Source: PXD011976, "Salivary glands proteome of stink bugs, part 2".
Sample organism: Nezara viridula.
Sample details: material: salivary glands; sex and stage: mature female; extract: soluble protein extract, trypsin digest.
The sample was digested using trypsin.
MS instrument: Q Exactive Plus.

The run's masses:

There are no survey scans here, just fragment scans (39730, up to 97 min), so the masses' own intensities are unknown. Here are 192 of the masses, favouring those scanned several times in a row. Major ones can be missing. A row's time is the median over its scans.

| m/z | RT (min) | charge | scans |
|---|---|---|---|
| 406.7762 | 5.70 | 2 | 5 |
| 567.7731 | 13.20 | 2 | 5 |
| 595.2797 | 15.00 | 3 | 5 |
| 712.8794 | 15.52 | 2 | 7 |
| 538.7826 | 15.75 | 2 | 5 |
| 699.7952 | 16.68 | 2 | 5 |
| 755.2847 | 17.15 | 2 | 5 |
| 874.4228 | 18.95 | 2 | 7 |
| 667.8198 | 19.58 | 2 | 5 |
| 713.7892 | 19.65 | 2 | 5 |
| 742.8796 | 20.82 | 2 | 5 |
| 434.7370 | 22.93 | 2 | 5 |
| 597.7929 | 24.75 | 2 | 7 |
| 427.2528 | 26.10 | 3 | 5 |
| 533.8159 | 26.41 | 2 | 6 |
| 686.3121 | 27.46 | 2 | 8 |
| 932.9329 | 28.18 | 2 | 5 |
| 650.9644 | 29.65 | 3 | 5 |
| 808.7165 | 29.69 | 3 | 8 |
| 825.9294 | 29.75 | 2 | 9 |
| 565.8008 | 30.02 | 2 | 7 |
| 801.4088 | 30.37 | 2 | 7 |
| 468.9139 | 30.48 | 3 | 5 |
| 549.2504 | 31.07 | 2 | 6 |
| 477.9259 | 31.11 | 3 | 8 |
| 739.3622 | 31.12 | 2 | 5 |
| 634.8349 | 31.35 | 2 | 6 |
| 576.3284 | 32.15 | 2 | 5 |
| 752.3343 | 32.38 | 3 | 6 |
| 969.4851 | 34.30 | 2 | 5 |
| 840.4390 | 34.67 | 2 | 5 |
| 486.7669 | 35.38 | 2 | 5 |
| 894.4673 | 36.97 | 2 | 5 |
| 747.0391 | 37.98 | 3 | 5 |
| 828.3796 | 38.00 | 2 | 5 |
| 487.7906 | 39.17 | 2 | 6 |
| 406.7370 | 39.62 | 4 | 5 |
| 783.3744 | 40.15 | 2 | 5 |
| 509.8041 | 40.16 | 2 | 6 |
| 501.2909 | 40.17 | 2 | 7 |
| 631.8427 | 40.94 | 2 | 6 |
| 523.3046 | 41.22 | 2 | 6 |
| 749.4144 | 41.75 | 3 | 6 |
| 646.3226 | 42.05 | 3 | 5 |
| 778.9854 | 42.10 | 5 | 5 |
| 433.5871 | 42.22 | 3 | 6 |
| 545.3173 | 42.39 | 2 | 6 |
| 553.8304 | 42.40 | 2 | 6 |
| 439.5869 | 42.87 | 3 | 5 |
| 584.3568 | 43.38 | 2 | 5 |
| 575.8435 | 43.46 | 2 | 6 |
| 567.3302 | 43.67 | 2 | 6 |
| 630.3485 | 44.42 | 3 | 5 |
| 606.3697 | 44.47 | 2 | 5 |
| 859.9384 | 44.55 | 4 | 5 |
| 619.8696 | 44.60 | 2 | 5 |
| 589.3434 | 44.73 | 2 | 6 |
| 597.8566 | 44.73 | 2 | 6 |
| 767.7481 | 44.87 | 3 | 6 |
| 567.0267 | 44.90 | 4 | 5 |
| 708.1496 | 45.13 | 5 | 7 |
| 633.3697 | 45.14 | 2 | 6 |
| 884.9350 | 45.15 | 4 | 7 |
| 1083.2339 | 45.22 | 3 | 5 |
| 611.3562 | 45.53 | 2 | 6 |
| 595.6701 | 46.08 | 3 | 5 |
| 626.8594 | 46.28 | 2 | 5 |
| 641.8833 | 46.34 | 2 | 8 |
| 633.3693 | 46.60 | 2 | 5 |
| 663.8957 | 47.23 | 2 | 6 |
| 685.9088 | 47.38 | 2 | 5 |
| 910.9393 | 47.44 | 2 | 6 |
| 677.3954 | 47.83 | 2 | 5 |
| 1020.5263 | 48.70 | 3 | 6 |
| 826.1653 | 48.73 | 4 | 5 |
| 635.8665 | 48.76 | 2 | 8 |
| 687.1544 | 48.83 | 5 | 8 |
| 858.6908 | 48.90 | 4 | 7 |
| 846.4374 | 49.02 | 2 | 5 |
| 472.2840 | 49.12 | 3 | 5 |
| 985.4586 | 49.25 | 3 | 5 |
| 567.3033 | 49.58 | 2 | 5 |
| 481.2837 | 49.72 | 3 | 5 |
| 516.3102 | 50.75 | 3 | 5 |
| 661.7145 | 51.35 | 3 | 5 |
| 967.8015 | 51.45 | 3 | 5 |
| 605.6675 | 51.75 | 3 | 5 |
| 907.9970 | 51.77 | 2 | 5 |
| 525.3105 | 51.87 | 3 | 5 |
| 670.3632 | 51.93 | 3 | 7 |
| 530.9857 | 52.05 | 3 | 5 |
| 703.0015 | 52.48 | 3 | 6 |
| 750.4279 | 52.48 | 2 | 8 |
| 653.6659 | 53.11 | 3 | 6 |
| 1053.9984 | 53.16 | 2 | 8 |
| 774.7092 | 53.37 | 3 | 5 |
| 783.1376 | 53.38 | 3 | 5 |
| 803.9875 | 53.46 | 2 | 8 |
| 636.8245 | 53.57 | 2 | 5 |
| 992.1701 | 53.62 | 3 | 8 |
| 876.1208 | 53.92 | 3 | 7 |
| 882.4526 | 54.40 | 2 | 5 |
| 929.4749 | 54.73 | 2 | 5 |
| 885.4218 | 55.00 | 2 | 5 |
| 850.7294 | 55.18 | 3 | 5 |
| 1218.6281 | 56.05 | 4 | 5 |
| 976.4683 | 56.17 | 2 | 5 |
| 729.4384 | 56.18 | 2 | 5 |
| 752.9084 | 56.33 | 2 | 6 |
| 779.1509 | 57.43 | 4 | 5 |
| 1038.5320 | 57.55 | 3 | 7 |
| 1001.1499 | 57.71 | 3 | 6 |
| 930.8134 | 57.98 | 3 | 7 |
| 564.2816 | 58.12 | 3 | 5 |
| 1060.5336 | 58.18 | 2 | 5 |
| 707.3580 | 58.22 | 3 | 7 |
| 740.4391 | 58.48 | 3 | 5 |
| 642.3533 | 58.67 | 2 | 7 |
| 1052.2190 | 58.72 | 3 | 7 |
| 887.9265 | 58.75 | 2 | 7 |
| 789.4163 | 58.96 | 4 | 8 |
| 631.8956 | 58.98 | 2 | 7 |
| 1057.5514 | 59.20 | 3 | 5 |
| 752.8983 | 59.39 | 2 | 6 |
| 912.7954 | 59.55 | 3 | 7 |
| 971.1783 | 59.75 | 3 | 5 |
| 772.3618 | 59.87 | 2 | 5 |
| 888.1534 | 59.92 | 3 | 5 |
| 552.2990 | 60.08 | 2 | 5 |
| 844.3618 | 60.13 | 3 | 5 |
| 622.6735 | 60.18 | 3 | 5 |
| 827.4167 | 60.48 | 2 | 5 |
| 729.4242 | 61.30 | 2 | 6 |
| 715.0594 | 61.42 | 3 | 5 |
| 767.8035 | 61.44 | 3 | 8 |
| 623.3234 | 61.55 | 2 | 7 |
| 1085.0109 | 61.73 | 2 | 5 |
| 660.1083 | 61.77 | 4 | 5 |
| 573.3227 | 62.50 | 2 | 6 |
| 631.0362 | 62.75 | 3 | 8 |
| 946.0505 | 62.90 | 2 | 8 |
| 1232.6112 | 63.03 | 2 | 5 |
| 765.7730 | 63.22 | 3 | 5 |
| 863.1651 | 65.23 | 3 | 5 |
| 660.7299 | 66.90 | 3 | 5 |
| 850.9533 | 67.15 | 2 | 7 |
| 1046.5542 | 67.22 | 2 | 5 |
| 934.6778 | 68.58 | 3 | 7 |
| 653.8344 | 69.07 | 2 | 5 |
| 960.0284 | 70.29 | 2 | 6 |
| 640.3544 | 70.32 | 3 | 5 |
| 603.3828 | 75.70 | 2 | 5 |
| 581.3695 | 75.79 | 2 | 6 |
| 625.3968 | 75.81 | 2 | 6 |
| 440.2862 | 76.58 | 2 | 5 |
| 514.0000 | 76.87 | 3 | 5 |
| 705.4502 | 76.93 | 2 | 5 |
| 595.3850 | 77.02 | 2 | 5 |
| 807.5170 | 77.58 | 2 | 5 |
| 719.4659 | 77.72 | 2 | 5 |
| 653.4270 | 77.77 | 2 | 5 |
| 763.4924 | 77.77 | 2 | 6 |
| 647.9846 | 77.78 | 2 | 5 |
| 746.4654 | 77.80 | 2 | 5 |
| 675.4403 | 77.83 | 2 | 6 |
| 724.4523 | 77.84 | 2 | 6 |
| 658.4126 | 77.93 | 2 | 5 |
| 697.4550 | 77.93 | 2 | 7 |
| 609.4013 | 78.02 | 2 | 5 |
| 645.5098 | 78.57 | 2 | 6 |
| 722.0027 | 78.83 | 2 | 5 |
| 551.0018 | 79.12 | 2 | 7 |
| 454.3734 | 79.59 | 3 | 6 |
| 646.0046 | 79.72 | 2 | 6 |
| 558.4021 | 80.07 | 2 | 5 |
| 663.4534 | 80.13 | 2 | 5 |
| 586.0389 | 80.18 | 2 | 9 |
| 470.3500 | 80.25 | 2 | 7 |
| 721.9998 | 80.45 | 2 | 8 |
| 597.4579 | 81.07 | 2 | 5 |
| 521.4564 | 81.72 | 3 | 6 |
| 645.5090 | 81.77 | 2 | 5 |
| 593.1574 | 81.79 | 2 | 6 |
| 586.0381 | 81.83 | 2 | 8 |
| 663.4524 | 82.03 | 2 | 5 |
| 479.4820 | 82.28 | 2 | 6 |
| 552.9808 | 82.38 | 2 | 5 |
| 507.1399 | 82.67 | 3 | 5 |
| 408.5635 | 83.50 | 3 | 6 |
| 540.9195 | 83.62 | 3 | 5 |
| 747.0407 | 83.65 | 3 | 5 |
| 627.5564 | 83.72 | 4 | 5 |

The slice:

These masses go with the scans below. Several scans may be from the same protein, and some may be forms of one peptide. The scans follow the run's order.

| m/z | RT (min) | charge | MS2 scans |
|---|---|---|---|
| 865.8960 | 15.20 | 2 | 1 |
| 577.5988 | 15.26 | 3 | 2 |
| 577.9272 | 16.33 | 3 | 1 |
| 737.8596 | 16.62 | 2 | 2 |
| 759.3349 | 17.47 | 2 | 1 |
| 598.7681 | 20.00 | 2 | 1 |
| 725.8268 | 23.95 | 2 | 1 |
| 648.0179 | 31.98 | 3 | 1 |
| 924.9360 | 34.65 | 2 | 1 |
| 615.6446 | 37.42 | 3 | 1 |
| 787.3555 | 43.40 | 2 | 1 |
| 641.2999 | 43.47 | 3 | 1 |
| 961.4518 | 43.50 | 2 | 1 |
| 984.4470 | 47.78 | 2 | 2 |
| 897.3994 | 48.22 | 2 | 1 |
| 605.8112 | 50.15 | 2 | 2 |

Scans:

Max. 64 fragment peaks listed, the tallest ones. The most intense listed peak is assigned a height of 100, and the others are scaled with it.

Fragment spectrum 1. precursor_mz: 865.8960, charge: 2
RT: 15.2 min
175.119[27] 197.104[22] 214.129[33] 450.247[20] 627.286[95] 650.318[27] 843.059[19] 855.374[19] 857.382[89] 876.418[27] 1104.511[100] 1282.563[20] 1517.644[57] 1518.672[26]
What each peak is: 175.119 y1; 450.247 y3; 650.318 y5; 876.418 y7; 1104.511 y9; 1517.644 y13; 214.129 b2; 627.286 b6; 855.374 b8; 197.104 b2-NH3; 857.382 precursor-NH3 2+
Possible identities: {"GRPSNDNNPEAEQFR": "90%"}

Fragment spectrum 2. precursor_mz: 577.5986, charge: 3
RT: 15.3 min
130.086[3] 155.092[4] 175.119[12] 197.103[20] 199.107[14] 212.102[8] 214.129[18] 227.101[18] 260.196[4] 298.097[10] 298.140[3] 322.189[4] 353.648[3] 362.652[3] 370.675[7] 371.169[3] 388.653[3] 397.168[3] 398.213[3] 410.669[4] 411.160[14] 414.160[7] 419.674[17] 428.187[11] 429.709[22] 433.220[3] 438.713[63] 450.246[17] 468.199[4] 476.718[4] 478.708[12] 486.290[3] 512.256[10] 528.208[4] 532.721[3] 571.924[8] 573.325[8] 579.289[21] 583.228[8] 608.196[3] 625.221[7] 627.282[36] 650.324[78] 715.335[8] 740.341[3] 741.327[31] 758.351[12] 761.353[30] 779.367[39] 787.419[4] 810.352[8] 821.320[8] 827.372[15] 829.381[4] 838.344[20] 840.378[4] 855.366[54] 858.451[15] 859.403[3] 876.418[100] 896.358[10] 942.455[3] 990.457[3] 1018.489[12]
Same neutral mass as scan 1, at another charge and at about the same time. Shared peaks include scan 1's b2, b6, b8, y1, y3, y5 and y7.
What each peak is: 175.119 y1; 322.189 y2; 450.246 y3; 579.289 y4; 650.324 y5; 779.367 y6; 876.418 y7; 438.713 y7 2+; 990.457 y8; 214.129 b2; 398.213 b4; 512.256 b5; 627.282 b6; 741.327 b7; 371.169 b7 2+; 855.366 b8; 428.187 b8 2+; 476.718 b9 2+; 433.220 y3-NH3; 761.353 y6-H2O; 859.403 y7-NH3; 429.709 y7-H2O 2+; 197.103 b2-NH3; 362.652 b7-NH3 2+; 838.344 b8-NH3; 419.674 b8-NH3 2+; 468.199 b9-NH3 2+; 532.721 b10-NH3 2+; 827.372 a8; 571.924 precursor-NH3 3+; 199.107 internal PE-CO; 212.102 internal NP; 227.101 internal PE; 298.140 internal PEA; 414.160 internal PSND; 528.208 internal PSNDN
Possible identities: {"GRPSNDNNPEAEQFR": "99%"}

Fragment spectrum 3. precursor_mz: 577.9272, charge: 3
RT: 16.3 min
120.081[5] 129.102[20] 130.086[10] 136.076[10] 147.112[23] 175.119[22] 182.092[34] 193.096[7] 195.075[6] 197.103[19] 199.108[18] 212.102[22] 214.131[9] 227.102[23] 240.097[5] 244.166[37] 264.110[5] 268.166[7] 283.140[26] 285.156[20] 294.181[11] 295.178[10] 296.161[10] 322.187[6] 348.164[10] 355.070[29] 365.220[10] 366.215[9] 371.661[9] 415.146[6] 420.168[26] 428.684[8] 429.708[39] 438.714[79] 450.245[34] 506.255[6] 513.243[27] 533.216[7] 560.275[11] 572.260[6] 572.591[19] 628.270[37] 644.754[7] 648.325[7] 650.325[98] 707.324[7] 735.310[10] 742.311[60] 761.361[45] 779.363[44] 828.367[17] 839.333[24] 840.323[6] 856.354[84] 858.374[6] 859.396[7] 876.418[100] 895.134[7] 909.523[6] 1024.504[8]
Compared with scan 1, the neutral mass is about 0.98 Da heavier. The peaks in common include that scan's b2, y1, y3, y5 and y7. Moved by the same mass: scan 1's b6 to 628.270, b8 to 856.354.
What each peak is: 175.119 y1; 322.187 y2; 450.245 y3; 650.325 y5; 779.363 y6; 876.418 y7; 438.714 y7 2+; 214.131 b2; 513.243 b5; 628.270 b6; 742.311 b7; 371.661 b7 2+; 856.354 b8; 428.684 b8 2+; 761.361 y6-H2O; 859.396 y7-NH3; 429.708 y7-H2O 2+; 197.103 b2-NH3; 839.333 b8-NH3; 420.168 b8-NH3 2+; 533.216 b10-NH3 2+; 199.108 internal PE-CO; 212.102 internal NP; 227.102 internal PE; 415.146 internal PSN[Deamidated]D; 120.081 immonium F
Possible identities: {"GRPSN[Deamidated]DNNPEAEQFR": "95%"}

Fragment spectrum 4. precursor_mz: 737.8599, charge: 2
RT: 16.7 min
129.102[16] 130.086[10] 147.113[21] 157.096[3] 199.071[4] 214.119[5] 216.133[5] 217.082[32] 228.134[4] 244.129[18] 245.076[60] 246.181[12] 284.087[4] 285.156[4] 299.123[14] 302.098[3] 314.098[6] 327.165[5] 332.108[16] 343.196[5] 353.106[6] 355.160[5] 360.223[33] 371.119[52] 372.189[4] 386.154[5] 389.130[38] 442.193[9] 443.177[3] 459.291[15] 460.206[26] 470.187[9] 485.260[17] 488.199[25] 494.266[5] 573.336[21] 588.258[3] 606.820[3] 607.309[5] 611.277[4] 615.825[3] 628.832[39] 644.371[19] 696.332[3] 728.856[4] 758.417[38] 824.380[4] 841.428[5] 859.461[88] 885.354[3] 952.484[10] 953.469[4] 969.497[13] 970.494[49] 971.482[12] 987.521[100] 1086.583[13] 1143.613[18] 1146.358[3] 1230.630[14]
What each peak is: 147.113 y1; 246.181 y2; 360.223 y3; 459.291 y4; 573.336 y5; 644.371 y6; 758.417 y7; 859.461 y8; 987.521 y9; 494.266 y9 2+; 1086.583 y10; 1143.613 y11; 615.825 y12 2+; 245.076 b2; 332.108 b3; 389.130 b4; 488.199 b5; 129.102 y1-H2O; 130.086 y1-NH3; 343.196 y3-NH3; 970.494 y9-NH3; 485.260 y9-H2O 2+; 606.820 y12-H2O 2+; 607.309 y12-NH3 2+; 314.098 b3-H2O; 371.119 b4-H2O; 470.187 b5-H2O; 885.354 b9-NH3; 217.082 a2; 460.206 a5; 728.856 precursor-H2O 2+; 157.096 internal GV; 214.119 internal NV; 228.134 internal VQ; 244.129 internal SGV; 285.156 internal GVQ; 372.189 internal SGVQ
Possible identities: {"DESGVQTNANVNVK": "99%"}

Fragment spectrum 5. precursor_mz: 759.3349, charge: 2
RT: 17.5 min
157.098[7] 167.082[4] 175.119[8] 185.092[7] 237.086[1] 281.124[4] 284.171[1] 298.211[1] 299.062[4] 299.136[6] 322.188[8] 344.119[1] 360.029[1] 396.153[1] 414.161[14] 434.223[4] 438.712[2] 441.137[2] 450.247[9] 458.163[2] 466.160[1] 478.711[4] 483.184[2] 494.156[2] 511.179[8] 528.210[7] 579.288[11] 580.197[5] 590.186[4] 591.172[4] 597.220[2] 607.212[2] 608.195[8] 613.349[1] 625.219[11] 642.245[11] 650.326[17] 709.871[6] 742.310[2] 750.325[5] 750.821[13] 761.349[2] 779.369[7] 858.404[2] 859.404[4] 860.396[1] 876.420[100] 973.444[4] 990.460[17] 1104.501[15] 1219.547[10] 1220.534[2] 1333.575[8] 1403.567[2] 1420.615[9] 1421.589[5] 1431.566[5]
Relative to scan 2, the neutral mass is about 213.12 Da lighter. Shared peaks include that scan's y2, y3, y4, y5, y6, y7, y7 2+ and y8. Moved by the same mass: scan 2's b4 to 185.092 (b2 here), b5 to 299.136 (b3 here), b6 to 414.161 (b4 here), b7 to 528.210 (b5 here), b8 to 642.245 (b6 here).
What each peak is: 175.119 y1; 322.188 y2; 450.247 y3; 579.288 y4; 650.326 y5; 779.369 y6; 876.420 y7; 438.712 y7 2+; 990.460 y8; 1104.501 y9; 1219.547 y10; 1333.575 y11; 1420.615 y12; 185.092 b2; 299.136 b3; 414.161 b4; 528.210 b5; 642.245 b6; 761.349 y6-H2O; 858.404 y7-H2O; 859.404 y7-NH3; 973.444 y8-NH3; 1403.567 y12-NH3; 167.082 b2-H2O; 281.124 b3-H2O; 396.153 b4-H2O; 511.179 b5-NH3; 625.219 b6-NH3; 157.098 a2; 750.325 precursor-H2O 2+; 750.821 precursor-NH3 2+; 344.119 internal NDN; 458.163 internal NDNN
Possible identities: {"PSNDNNPEAEQFR": "99%"}

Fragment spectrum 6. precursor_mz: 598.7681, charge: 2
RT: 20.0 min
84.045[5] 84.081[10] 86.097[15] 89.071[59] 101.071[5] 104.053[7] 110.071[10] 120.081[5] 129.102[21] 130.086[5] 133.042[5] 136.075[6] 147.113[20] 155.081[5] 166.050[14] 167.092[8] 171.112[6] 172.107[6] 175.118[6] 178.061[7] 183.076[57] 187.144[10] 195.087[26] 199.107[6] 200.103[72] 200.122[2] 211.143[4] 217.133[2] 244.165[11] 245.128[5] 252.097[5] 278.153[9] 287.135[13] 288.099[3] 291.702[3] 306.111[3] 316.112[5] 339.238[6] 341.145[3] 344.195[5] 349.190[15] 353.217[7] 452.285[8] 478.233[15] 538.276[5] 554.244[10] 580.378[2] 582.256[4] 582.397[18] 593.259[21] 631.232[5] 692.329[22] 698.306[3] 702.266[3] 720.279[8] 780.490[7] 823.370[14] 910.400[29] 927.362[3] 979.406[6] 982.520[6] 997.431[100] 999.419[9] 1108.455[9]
What each peak is: 147.113 y1; 278.153 y2; 349.190 y3; 478.233 y4; 593.259 y5; 692.329 y6; 823.370 y7; 910.400 y8; 997.431 y9; 200.103 b2; 287.135 b3; 129.102 y1-H2O; 130.086 y1-NH3; 1108.455 y10-NH3; 554.244 y10-H2O 2+; 183.076 b2-NH3; 172.107 a2; 288.099 internal SSM-H2O; 306.111 internal SSM; 316.112 internal DEA; 84.045 immonium E-H2O; 84.081 immonium K-NH3; 101.071 immonium Q; 104.053 immonium M
Possible identities: {"AQSSMVDEAMK": "99%"}

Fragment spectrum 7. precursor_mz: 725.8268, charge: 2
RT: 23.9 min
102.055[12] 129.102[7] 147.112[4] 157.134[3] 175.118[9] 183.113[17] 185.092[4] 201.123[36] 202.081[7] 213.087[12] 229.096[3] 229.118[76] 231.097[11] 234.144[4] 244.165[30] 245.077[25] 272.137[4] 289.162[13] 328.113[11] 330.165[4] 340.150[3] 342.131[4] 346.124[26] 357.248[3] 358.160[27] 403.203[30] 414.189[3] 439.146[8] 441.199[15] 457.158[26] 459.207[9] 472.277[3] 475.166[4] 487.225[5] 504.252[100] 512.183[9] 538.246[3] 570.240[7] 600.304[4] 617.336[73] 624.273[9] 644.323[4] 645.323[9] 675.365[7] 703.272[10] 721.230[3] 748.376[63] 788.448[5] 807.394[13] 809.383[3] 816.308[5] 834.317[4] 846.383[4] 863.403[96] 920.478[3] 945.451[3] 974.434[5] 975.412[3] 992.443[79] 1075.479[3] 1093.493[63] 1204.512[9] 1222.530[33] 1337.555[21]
What each peak is: 175.118 y1; 289.162 y2; 403.203 y3; 504.252 y4; 617.336 y5; 748.376 y6; 863.403 y7; 992.443 y8; 1093.493 y9; 1222.530 y10; 1337.555 y11; 229.118 b2; 358.160 b3; 459.207 b4; 703.272 b6; 834.317 b7; 272.137 y2-NH3; 487.225 y4-NH3; 600.304 y5-NH3; 846.383 y7-NH3; 974.434 y8-H2O; 975.412 y8-NH3; 1075.479 y9-H2O; 538.246 y9-H2O 2+; 340.150 b3-H2O; 441.199 b4-H2O; 570.240 b5-H2O; 816.308 b7-H2O; 201.123 a2; 330.165 a3; 213.087 internal ET-H2O; 231.097 internal ET; 245.077 internal DE; 328.113 internal DET-H2O; 346.124 internal DET; 475.166 internal DETE; 102.055 immonium E
Possible identities: {"LDETEDMLTNNR": "99%"}

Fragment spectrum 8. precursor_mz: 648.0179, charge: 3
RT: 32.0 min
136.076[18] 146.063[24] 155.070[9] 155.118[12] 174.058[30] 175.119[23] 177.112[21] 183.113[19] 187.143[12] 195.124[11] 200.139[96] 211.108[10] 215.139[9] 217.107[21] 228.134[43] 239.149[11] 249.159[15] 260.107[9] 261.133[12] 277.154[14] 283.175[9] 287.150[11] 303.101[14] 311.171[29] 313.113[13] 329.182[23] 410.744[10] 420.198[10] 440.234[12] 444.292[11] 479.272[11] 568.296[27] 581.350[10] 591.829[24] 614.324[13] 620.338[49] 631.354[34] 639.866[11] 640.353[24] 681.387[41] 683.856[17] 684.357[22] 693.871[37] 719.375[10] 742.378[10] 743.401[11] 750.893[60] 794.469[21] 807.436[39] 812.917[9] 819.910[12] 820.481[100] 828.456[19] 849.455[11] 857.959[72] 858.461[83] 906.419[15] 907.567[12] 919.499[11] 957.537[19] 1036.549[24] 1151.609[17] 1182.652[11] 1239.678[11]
What each peak is: 175.119 y1; 444.292 y4; 581.350 y5; 820.481 y8; 410.744 y8 2+; 957.537 y9; 479.272 y9 2+; 1182.652 y11; 591.829 y11 2+; 1239.678 y12; 620.338 y12 2+; 693.871 y13 2+; 750.893 y14 2+; 807.436 y15 2+; 857.959 y16 2+; 228.134 b2; 329.182 b3; 211.108 b2-NH3; 311.171 b3-H2O; 200.139 a2; 187.143 internal LT-CO; 215.139 internal LT; 420.198 internal GPQH; 858.461 y16 2+ isotope
Possible identities: {"NLTLNFGPQHPAAHGVLR": "99%"}

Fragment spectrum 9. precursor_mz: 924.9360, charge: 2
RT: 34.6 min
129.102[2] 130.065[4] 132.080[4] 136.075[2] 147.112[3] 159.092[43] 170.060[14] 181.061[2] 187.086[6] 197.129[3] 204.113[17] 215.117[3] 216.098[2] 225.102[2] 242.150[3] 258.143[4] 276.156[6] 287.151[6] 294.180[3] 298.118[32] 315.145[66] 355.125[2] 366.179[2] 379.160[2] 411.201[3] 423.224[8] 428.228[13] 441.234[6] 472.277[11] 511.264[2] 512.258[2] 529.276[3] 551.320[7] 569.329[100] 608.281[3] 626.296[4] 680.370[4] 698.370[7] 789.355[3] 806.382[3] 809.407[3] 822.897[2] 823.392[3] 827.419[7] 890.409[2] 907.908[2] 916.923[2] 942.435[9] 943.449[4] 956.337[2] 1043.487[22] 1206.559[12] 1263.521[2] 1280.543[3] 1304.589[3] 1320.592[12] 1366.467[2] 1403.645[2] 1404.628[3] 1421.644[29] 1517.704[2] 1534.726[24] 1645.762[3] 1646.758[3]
What each peak is: 147.112 y1; 276.156 y2; 472.277 y4; 569.329 y5; 698.370 y6; 827.419 y7; 942.435 y8; 1043.487 y9; 1206.559 y10; 1320.592 y11; 1421.644 y12; 1534.726 y13; 315.145 b2; 428.228 b3; 529.276 b4; 806.382 b6; 1280.543 b10; 129.102 y1-H2O; 258.143 y2-H2O; 551.320 y5-H2O; 809.407 y7-H2O; 1404.628 y12-NH3; 1517.704 y13-NH3; 1645.762 y14-NH3; 822.897 y14-H2O 2+; 298.118 b2-NH3; 411.201 b3-NH3; 511.264 b4-H2O; 626.296 b5-NH3; 789.355 b6-NH3; 890.409 b7-NH3; 1263.521 b10-NH3; 287.151 a2; 197.129 internal PV; 216.098 internal TN; 242.150 internal QI; 294.180 internal PPV; 379.160 internal TNY; 423.224 internal EPPV; 136.075 immonium Y; 159.092 immonium W; 823.392 y14-H2O 2+ isotope; 1646.758 y14-NH3 isotope
Possible identities: {"WQITNYTDEEPPVEK": "99%"}

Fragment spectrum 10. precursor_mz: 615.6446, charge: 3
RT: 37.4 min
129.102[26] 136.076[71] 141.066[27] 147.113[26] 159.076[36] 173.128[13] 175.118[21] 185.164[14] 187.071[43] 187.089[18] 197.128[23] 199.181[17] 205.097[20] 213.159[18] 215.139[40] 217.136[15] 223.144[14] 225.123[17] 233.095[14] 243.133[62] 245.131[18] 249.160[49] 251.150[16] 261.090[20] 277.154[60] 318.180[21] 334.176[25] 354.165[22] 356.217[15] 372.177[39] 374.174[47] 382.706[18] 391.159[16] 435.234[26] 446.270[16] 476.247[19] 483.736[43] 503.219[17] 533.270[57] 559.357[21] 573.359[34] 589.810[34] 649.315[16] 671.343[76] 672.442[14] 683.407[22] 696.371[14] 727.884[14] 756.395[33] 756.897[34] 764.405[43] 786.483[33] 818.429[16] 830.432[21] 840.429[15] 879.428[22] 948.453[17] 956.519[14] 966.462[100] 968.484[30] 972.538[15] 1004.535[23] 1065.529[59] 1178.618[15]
What each peak is: 175.118 y1; 435.234 y3; 764.405 y7; 382.706 y7 2+; 879.428 y8; 966.462 y9; 483.736 y9 2+; 1065.529 y10; 533.270 y10 2+; 1178.618 y11; 589.810 y11 2+; 671.343 y12 2+; 727.884 y13 2+; 756.395 y14 2+; 187.071 b2; 391.159 b4; 948.453 y9-H2O; 159.076 a2; 185.164 internal LV-CO; 205.097 internal FG; 213.159 internal LV; 249.160 internal IY-CO; 277.154 internal IY; 318.180 internal FGI; 334.176 internal GIY; 476.247 internal SKPY; 136.076 immonium Y; 756.897 y14 2+ isotope
Possible identities: {"GEFGIYLVSDGGSKPYR": "99%"}

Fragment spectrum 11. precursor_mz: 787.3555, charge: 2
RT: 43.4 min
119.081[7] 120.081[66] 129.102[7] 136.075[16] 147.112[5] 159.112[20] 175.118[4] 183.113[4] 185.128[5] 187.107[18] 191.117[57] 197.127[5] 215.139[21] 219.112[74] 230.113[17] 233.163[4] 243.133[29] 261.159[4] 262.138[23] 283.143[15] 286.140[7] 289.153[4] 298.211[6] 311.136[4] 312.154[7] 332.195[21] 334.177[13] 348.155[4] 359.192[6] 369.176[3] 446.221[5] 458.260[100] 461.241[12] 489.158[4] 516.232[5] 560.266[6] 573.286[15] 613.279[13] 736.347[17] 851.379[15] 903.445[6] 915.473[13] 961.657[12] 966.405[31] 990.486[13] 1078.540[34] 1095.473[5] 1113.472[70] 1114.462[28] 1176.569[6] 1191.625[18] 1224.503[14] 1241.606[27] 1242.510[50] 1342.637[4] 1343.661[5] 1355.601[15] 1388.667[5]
What each peak is: 147.112 y1; 262.138 y2; 458.260 y4; 573.286 y5; 736.347 y6; 851.379 y7; 966.405 y8; 1113.472 y9; 1242.510 y10; 1355.601 y11; 219.112 b2; 332.195 b3; 461.241 b4; 129.102 y1-H2O; 1095.473 y9-H2O; 1224.503 y10-H2O; 191.117 a2; 197.127 internal PV; 215.139 internal IE-CO; 233.163 internal FI-CO; 243.133 internal IE; 261.159 internal FI; 312.154 internal DPV; 120.081 immonium F; 136.075 immonium Y
Possible identities: {"AFIEFDDYDPVDK": "99%"}

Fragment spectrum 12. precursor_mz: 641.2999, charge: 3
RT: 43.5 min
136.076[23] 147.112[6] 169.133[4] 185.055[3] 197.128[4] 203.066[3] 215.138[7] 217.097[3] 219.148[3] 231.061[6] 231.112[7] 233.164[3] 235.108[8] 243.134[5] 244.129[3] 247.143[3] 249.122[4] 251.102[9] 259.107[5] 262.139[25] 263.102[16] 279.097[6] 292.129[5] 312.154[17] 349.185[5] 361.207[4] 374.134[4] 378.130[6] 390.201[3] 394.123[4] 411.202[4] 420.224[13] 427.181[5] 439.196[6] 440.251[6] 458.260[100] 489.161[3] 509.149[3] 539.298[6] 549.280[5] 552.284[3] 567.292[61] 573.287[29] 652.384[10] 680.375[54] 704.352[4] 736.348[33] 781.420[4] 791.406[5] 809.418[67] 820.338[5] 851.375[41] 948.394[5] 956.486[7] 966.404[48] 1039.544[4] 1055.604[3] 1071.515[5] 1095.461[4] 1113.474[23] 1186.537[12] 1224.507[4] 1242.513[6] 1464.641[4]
Against scan 11, this peptide measures about 348.18 Da heavier. Recurring here: scan 11's y2, y4, y5, y6, y7, y8, y9 and y10. Shifted by that mass: that scan's b2 to 567.292 (b5 here), b3 to 680.375 (b6 here), b4 to 809.418 (b7 here).
What each peak is: 147.112 y1; 262.139 y2; 361.207 y3; 458.260 y4; 573.287 y5; 736.348 y6; 851.375 y7; 966.404 y8; 1113.474 y9; 1242.513 y10; 349.185 b3; 420.224 b4; 567.292 b5; 680.375 b6; 809.418 b7; 956.486 b8; 1071.515 b9; 1186.537 b10; 1464.641 b12; 244.129 y2-H2O; 440.251 y4-H2O; 948.394 y8-H2O; 1095.461 y9-H2O; 1224.507 y10-H2O; 549.280 b5-H2O; 791.406 b7-H2O; 539.298 a5; 652.384 a6; 781.420 a7; 169.133 internal PV-CO; 197.128 internal PV; 203.066 internal DD-CO; 215.138 internal IE-CO; 231.061 internal DD; 235.108 internal YA; 243.134 internal IE; 251.102 internal DY-CO; 263.102 internal FD; 279.097 internal DY; 292.129 internal GYA; 312.154 internal DPV; 378.130 internal FDD; 390.201 internal FIE; 394.123 internal DDY; 427.181 internal DPVD; 439.196 internal GYAF; 509.149 internal DDYD; 136.076 immonium Y
Possible identities: {"KGYAFIEFDDYDPVDK": "99%"}

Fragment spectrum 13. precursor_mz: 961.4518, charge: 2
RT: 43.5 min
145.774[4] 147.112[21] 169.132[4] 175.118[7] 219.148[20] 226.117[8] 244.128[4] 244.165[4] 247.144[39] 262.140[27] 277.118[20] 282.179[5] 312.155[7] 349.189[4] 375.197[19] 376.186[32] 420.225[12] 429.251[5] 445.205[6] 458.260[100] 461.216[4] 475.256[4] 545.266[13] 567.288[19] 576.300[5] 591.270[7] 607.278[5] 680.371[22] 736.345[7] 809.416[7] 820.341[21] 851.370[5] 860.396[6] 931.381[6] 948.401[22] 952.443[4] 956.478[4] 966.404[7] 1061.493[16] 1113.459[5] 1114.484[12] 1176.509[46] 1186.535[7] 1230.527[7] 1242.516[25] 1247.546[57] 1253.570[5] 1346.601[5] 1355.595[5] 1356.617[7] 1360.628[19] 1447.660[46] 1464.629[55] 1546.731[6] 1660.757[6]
The same neutral mass as scan 12, in a different charge state and at about the same time. Recurring here: that scan's y1, y2, y4, y6, y7, y8, y9 and y10.
What each peak is: 147.112 y1; 262.140 y2; 458.260 y4; 736.345 y6; 851.370 y7; 966.404 y8; 1113.459 y9; 1242.516 y10; 1355.595 y11; 349.189 b3; 420.225 b4; 567.288 b5; 680.371 b6; 809.416 b7; 956.478 b8; 1186.535 b10; 1464.629 b12; 1660.757 b14; 244.128 y2-H2O; 948.401 y8-H2O; 952.443 precursor-H2O 2+; 277.118 internal EF; 312.155 internal DPV
Possible identities: {"KGYAFIEFDDYDPVDK": "90%", "VFEVSLADLQNDTDAER": "5%"}
More than one peptide fits the precursor and some of the fragments.

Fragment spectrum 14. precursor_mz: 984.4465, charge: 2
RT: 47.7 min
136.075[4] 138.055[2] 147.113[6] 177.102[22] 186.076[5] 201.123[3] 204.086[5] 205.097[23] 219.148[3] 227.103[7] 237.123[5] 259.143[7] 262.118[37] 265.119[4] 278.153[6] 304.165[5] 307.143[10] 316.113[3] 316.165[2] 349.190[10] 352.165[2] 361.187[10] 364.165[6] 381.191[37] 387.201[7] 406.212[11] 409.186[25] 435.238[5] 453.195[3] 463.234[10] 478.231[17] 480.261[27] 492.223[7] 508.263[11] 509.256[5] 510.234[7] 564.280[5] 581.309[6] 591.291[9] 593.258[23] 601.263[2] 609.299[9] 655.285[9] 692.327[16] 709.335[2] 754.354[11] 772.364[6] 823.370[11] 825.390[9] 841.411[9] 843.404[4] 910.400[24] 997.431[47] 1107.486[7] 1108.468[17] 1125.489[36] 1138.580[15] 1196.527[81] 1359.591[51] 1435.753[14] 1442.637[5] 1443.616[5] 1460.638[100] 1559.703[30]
Relative to scan 6, the neutral mass is about 771.36 Da heavier. The peaks in common include scan 6's y2, y3, y4, y5, y6, y7, y8 and y9.
What each peak is: 147.113 y1; 278.153 y2; 349.190 y3; 478.231 y4; 593.258 y5; 692.327 y6; 823.370 y7; 910.400 y8; 997.431 y9; 1125.489 y10; 1196.527 y11; 1359.591 y12; 1460.638 y13; 1559.703 y14; 205.097 b2; 262.118 b3; 409.186 b4; 609.299 b6; 772.364 b7; 843.404 b8; 1107.486 y10-H2O; 1108.468 y10-NH3; 1442.637 y13-H2O; 1443.616 y13-NH3; 591.291 b6-H2O; 754.354 b7-H2O; 825.390 b8-H2O; 177.102 a2; 381.191 a4; 581.309 a6; 201.123 internal VT; 237.123 internal TY-CO; 265.119 internal TY; 304.165 internal GFV; 316.113 internal DEA; 352.165 internal FGF; 136.075 immonium Y
Possible identities: {"GFGFVTYAQSSMVDEAMK": "99%"}

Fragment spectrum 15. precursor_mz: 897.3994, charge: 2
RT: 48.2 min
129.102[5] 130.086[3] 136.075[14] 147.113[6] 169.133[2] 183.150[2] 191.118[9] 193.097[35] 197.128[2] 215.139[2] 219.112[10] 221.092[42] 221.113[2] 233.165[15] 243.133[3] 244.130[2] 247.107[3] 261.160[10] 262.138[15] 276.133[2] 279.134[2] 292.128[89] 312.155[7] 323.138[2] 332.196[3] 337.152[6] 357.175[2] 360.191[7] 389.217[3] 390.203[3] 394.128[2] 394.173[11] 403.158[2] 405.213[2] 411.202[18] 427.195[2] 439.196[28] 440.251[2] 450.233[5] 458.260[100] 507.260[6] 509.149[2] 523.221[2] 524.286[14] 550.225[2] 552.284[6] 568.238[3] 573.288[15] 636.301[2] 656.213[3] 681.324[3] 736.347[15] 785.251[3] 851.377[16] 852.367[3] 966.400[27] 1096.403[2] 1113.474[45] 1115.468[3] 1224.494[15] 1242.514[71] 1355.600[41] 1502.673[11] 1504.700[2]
Against scan 12, the neutral mass is about 128.09 Da lighter. The peaks in common include that scan's y2, y4, y5, y6, y7, y8, y9 and y10. Shifted by that mass: scan 12's b3 to 221.092 (b2 here), b4 to 292.128 (b3 here), b5 to 439.196 (b4 here), b6 to 552.284 (b5 here), b7 to 681.324 (b6 here).
What each peak is: 147.113 y1; 262.138 y2; 458.260 y4; 573.288 y5; 736.347 y6; 851.377 y7; 966.400 y8; 1113.474 y9; 1242.514 y10; 1355.600 y11; 1502.673 y12; 221.092 b2; 292.128 b3; 439.196 b4; 552.284 b5; 681.324 b6; 129.102 y1-H2O; 130.086 y1-NH3; 244.130 y2-H2O; 440.251 y4-H2O; 1224.494 y10-H2O; 193.097 a2; 411.202 a4; 524.286 a5; 169.133 internal PV-CO; 191.118 internal AF-CO; 197.128 internal PV; 215.139 internal IE-CO; 219.112 internal AF; 233.165 internal FI-CO; 243.133 internal IE; 261.160 internal FI; 312.155 internal DPV; 332.196 internal AFI; 390.203 internal FIE; 509.149 internal DDYD; 136.075 immonium Y
Possible identities: {"GYAFIEFDDYDPVDK": "99%"}

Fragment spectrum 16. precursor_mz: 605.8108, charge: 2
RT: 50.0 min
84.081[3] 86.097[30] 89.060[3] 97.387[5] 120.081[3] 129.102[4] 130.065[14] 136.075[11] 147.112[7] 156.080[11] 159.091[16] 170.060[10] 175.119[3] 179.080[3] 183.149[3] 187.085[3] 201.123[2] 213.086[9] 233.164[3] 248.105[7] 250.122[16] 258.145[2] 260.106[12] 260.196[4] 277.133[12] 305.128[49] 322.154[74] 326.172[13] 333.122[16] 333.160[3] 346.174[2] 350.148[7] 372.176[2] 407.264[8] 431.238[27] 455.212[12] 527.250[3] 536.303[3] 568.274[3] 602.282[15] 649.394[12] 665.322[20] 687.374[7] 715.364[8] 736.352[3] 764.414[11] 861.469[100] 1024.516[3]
What each peak is: 147.112 y1; 260.196 y2; 407.264 y3; 536.303 y4; 649.394 y5; 764.414 y6; 861.469 y7; 431.238 y7 2+; 350.148 b2; 129.102 y1-H2O; 322.154 a2; 213.086 internal PD; 326.172 internal PDI; 455.212 internal PDIE; 602.282 internal PDIEF; 715.364 internal PDIEFL; 84.081 immonium K-NH3; 86.097 immonium L/I; 120.081 immonium F; 136.075 immonium Y; 159.091 immonium W
Possible identities: {"WYPDIEFLK": "99%"}

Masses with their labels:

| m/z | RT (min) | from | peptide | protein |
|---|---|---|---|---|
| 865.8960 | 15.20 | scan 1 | GRPSNDNNPEAEQFR | RRM domain-containing protein (A0A9P0GY82) |
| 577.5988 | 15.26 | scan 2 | GRPSNDNNPEAEQFR | RRM domain-containing protein (A0A9P0GY82) |
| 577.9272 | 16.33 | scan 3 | GRPSN[Deamidated]DNNPEAEQFR | RRM domain-containing protein (A0A9P0GY82) |
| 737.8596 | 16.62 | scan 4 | DESGVQTNANVNVK | RRM domain-containing protein (A0A9P0GY82) |
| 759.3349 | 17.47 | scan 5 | PSNDNNPEAEQFR | RRM domain-containing protein (A0A9P0GY82) |
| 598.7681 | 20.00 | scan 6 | AQSSMVDEAMK | RRM domain-containing protein (A0A9P0GY82) |
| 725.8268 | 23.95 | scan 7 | LDETEDMLTNNR | Complex I-49kD (A0A9P0MVN5) |
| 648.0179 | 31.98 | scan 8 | NLTLNFGPQHPAAHGVLR | Complex I-49kD (A0A9P0MVN5) |
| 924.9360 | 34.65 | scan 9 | WQITNYTDEEPPVEK | Complex I-49kD (A0A9P0MVN5) |
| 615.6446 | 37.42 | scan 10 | GEFGIYLVSDGGSKPYR | Complex I-49kD (A0A9P0MVN5) |
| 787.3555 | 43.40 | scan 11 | AFIEFDDYDPVDK | RRM domain-containing protein (A0A9P0GY82) |
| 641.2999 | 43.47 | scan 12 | KGYAFIEFDDYDPVDK | RRM domain-containing protein (A0A9P0GY82) |
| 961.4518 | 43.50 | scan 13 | KGYAFIEFDDYDPVDK | RRM domain-containing protein (A0A9P0GY82) |
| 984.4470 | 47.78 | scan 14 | GFGFVTYAQSSMVDEAMK | RRM domain-containing protein (A0A9P0GY82) |
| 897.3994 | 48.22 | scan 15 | GYAFIEFDDYDPVDK | RRM domain-containing protein (A0A9P0GY82) |
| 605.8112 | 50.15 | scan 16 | WYPDIEFLK | Complex I-49kD (A0A9P0MVN5) |

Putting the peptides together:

- Scans 1, 2, 3, 4, 5, 6, 11, 12, 13, 14 and 15: 8 peptides of RRM domain-containing protein (NEZAVI_LOCUS1742, A0A9P0GY82). These scans cover residues 2-16, 58-75, 95-108 and 148-163 of its 321 residues.
- Scans 7, 8, 9, 10 and 16: 5 peptides of Complex I-49kD (NEZAVI_LOCUS13518, A0A9P0MVN5). These scans cover residues 41-49, 65-79, 83-100, 259-270 and 409-425 of its 467 residues.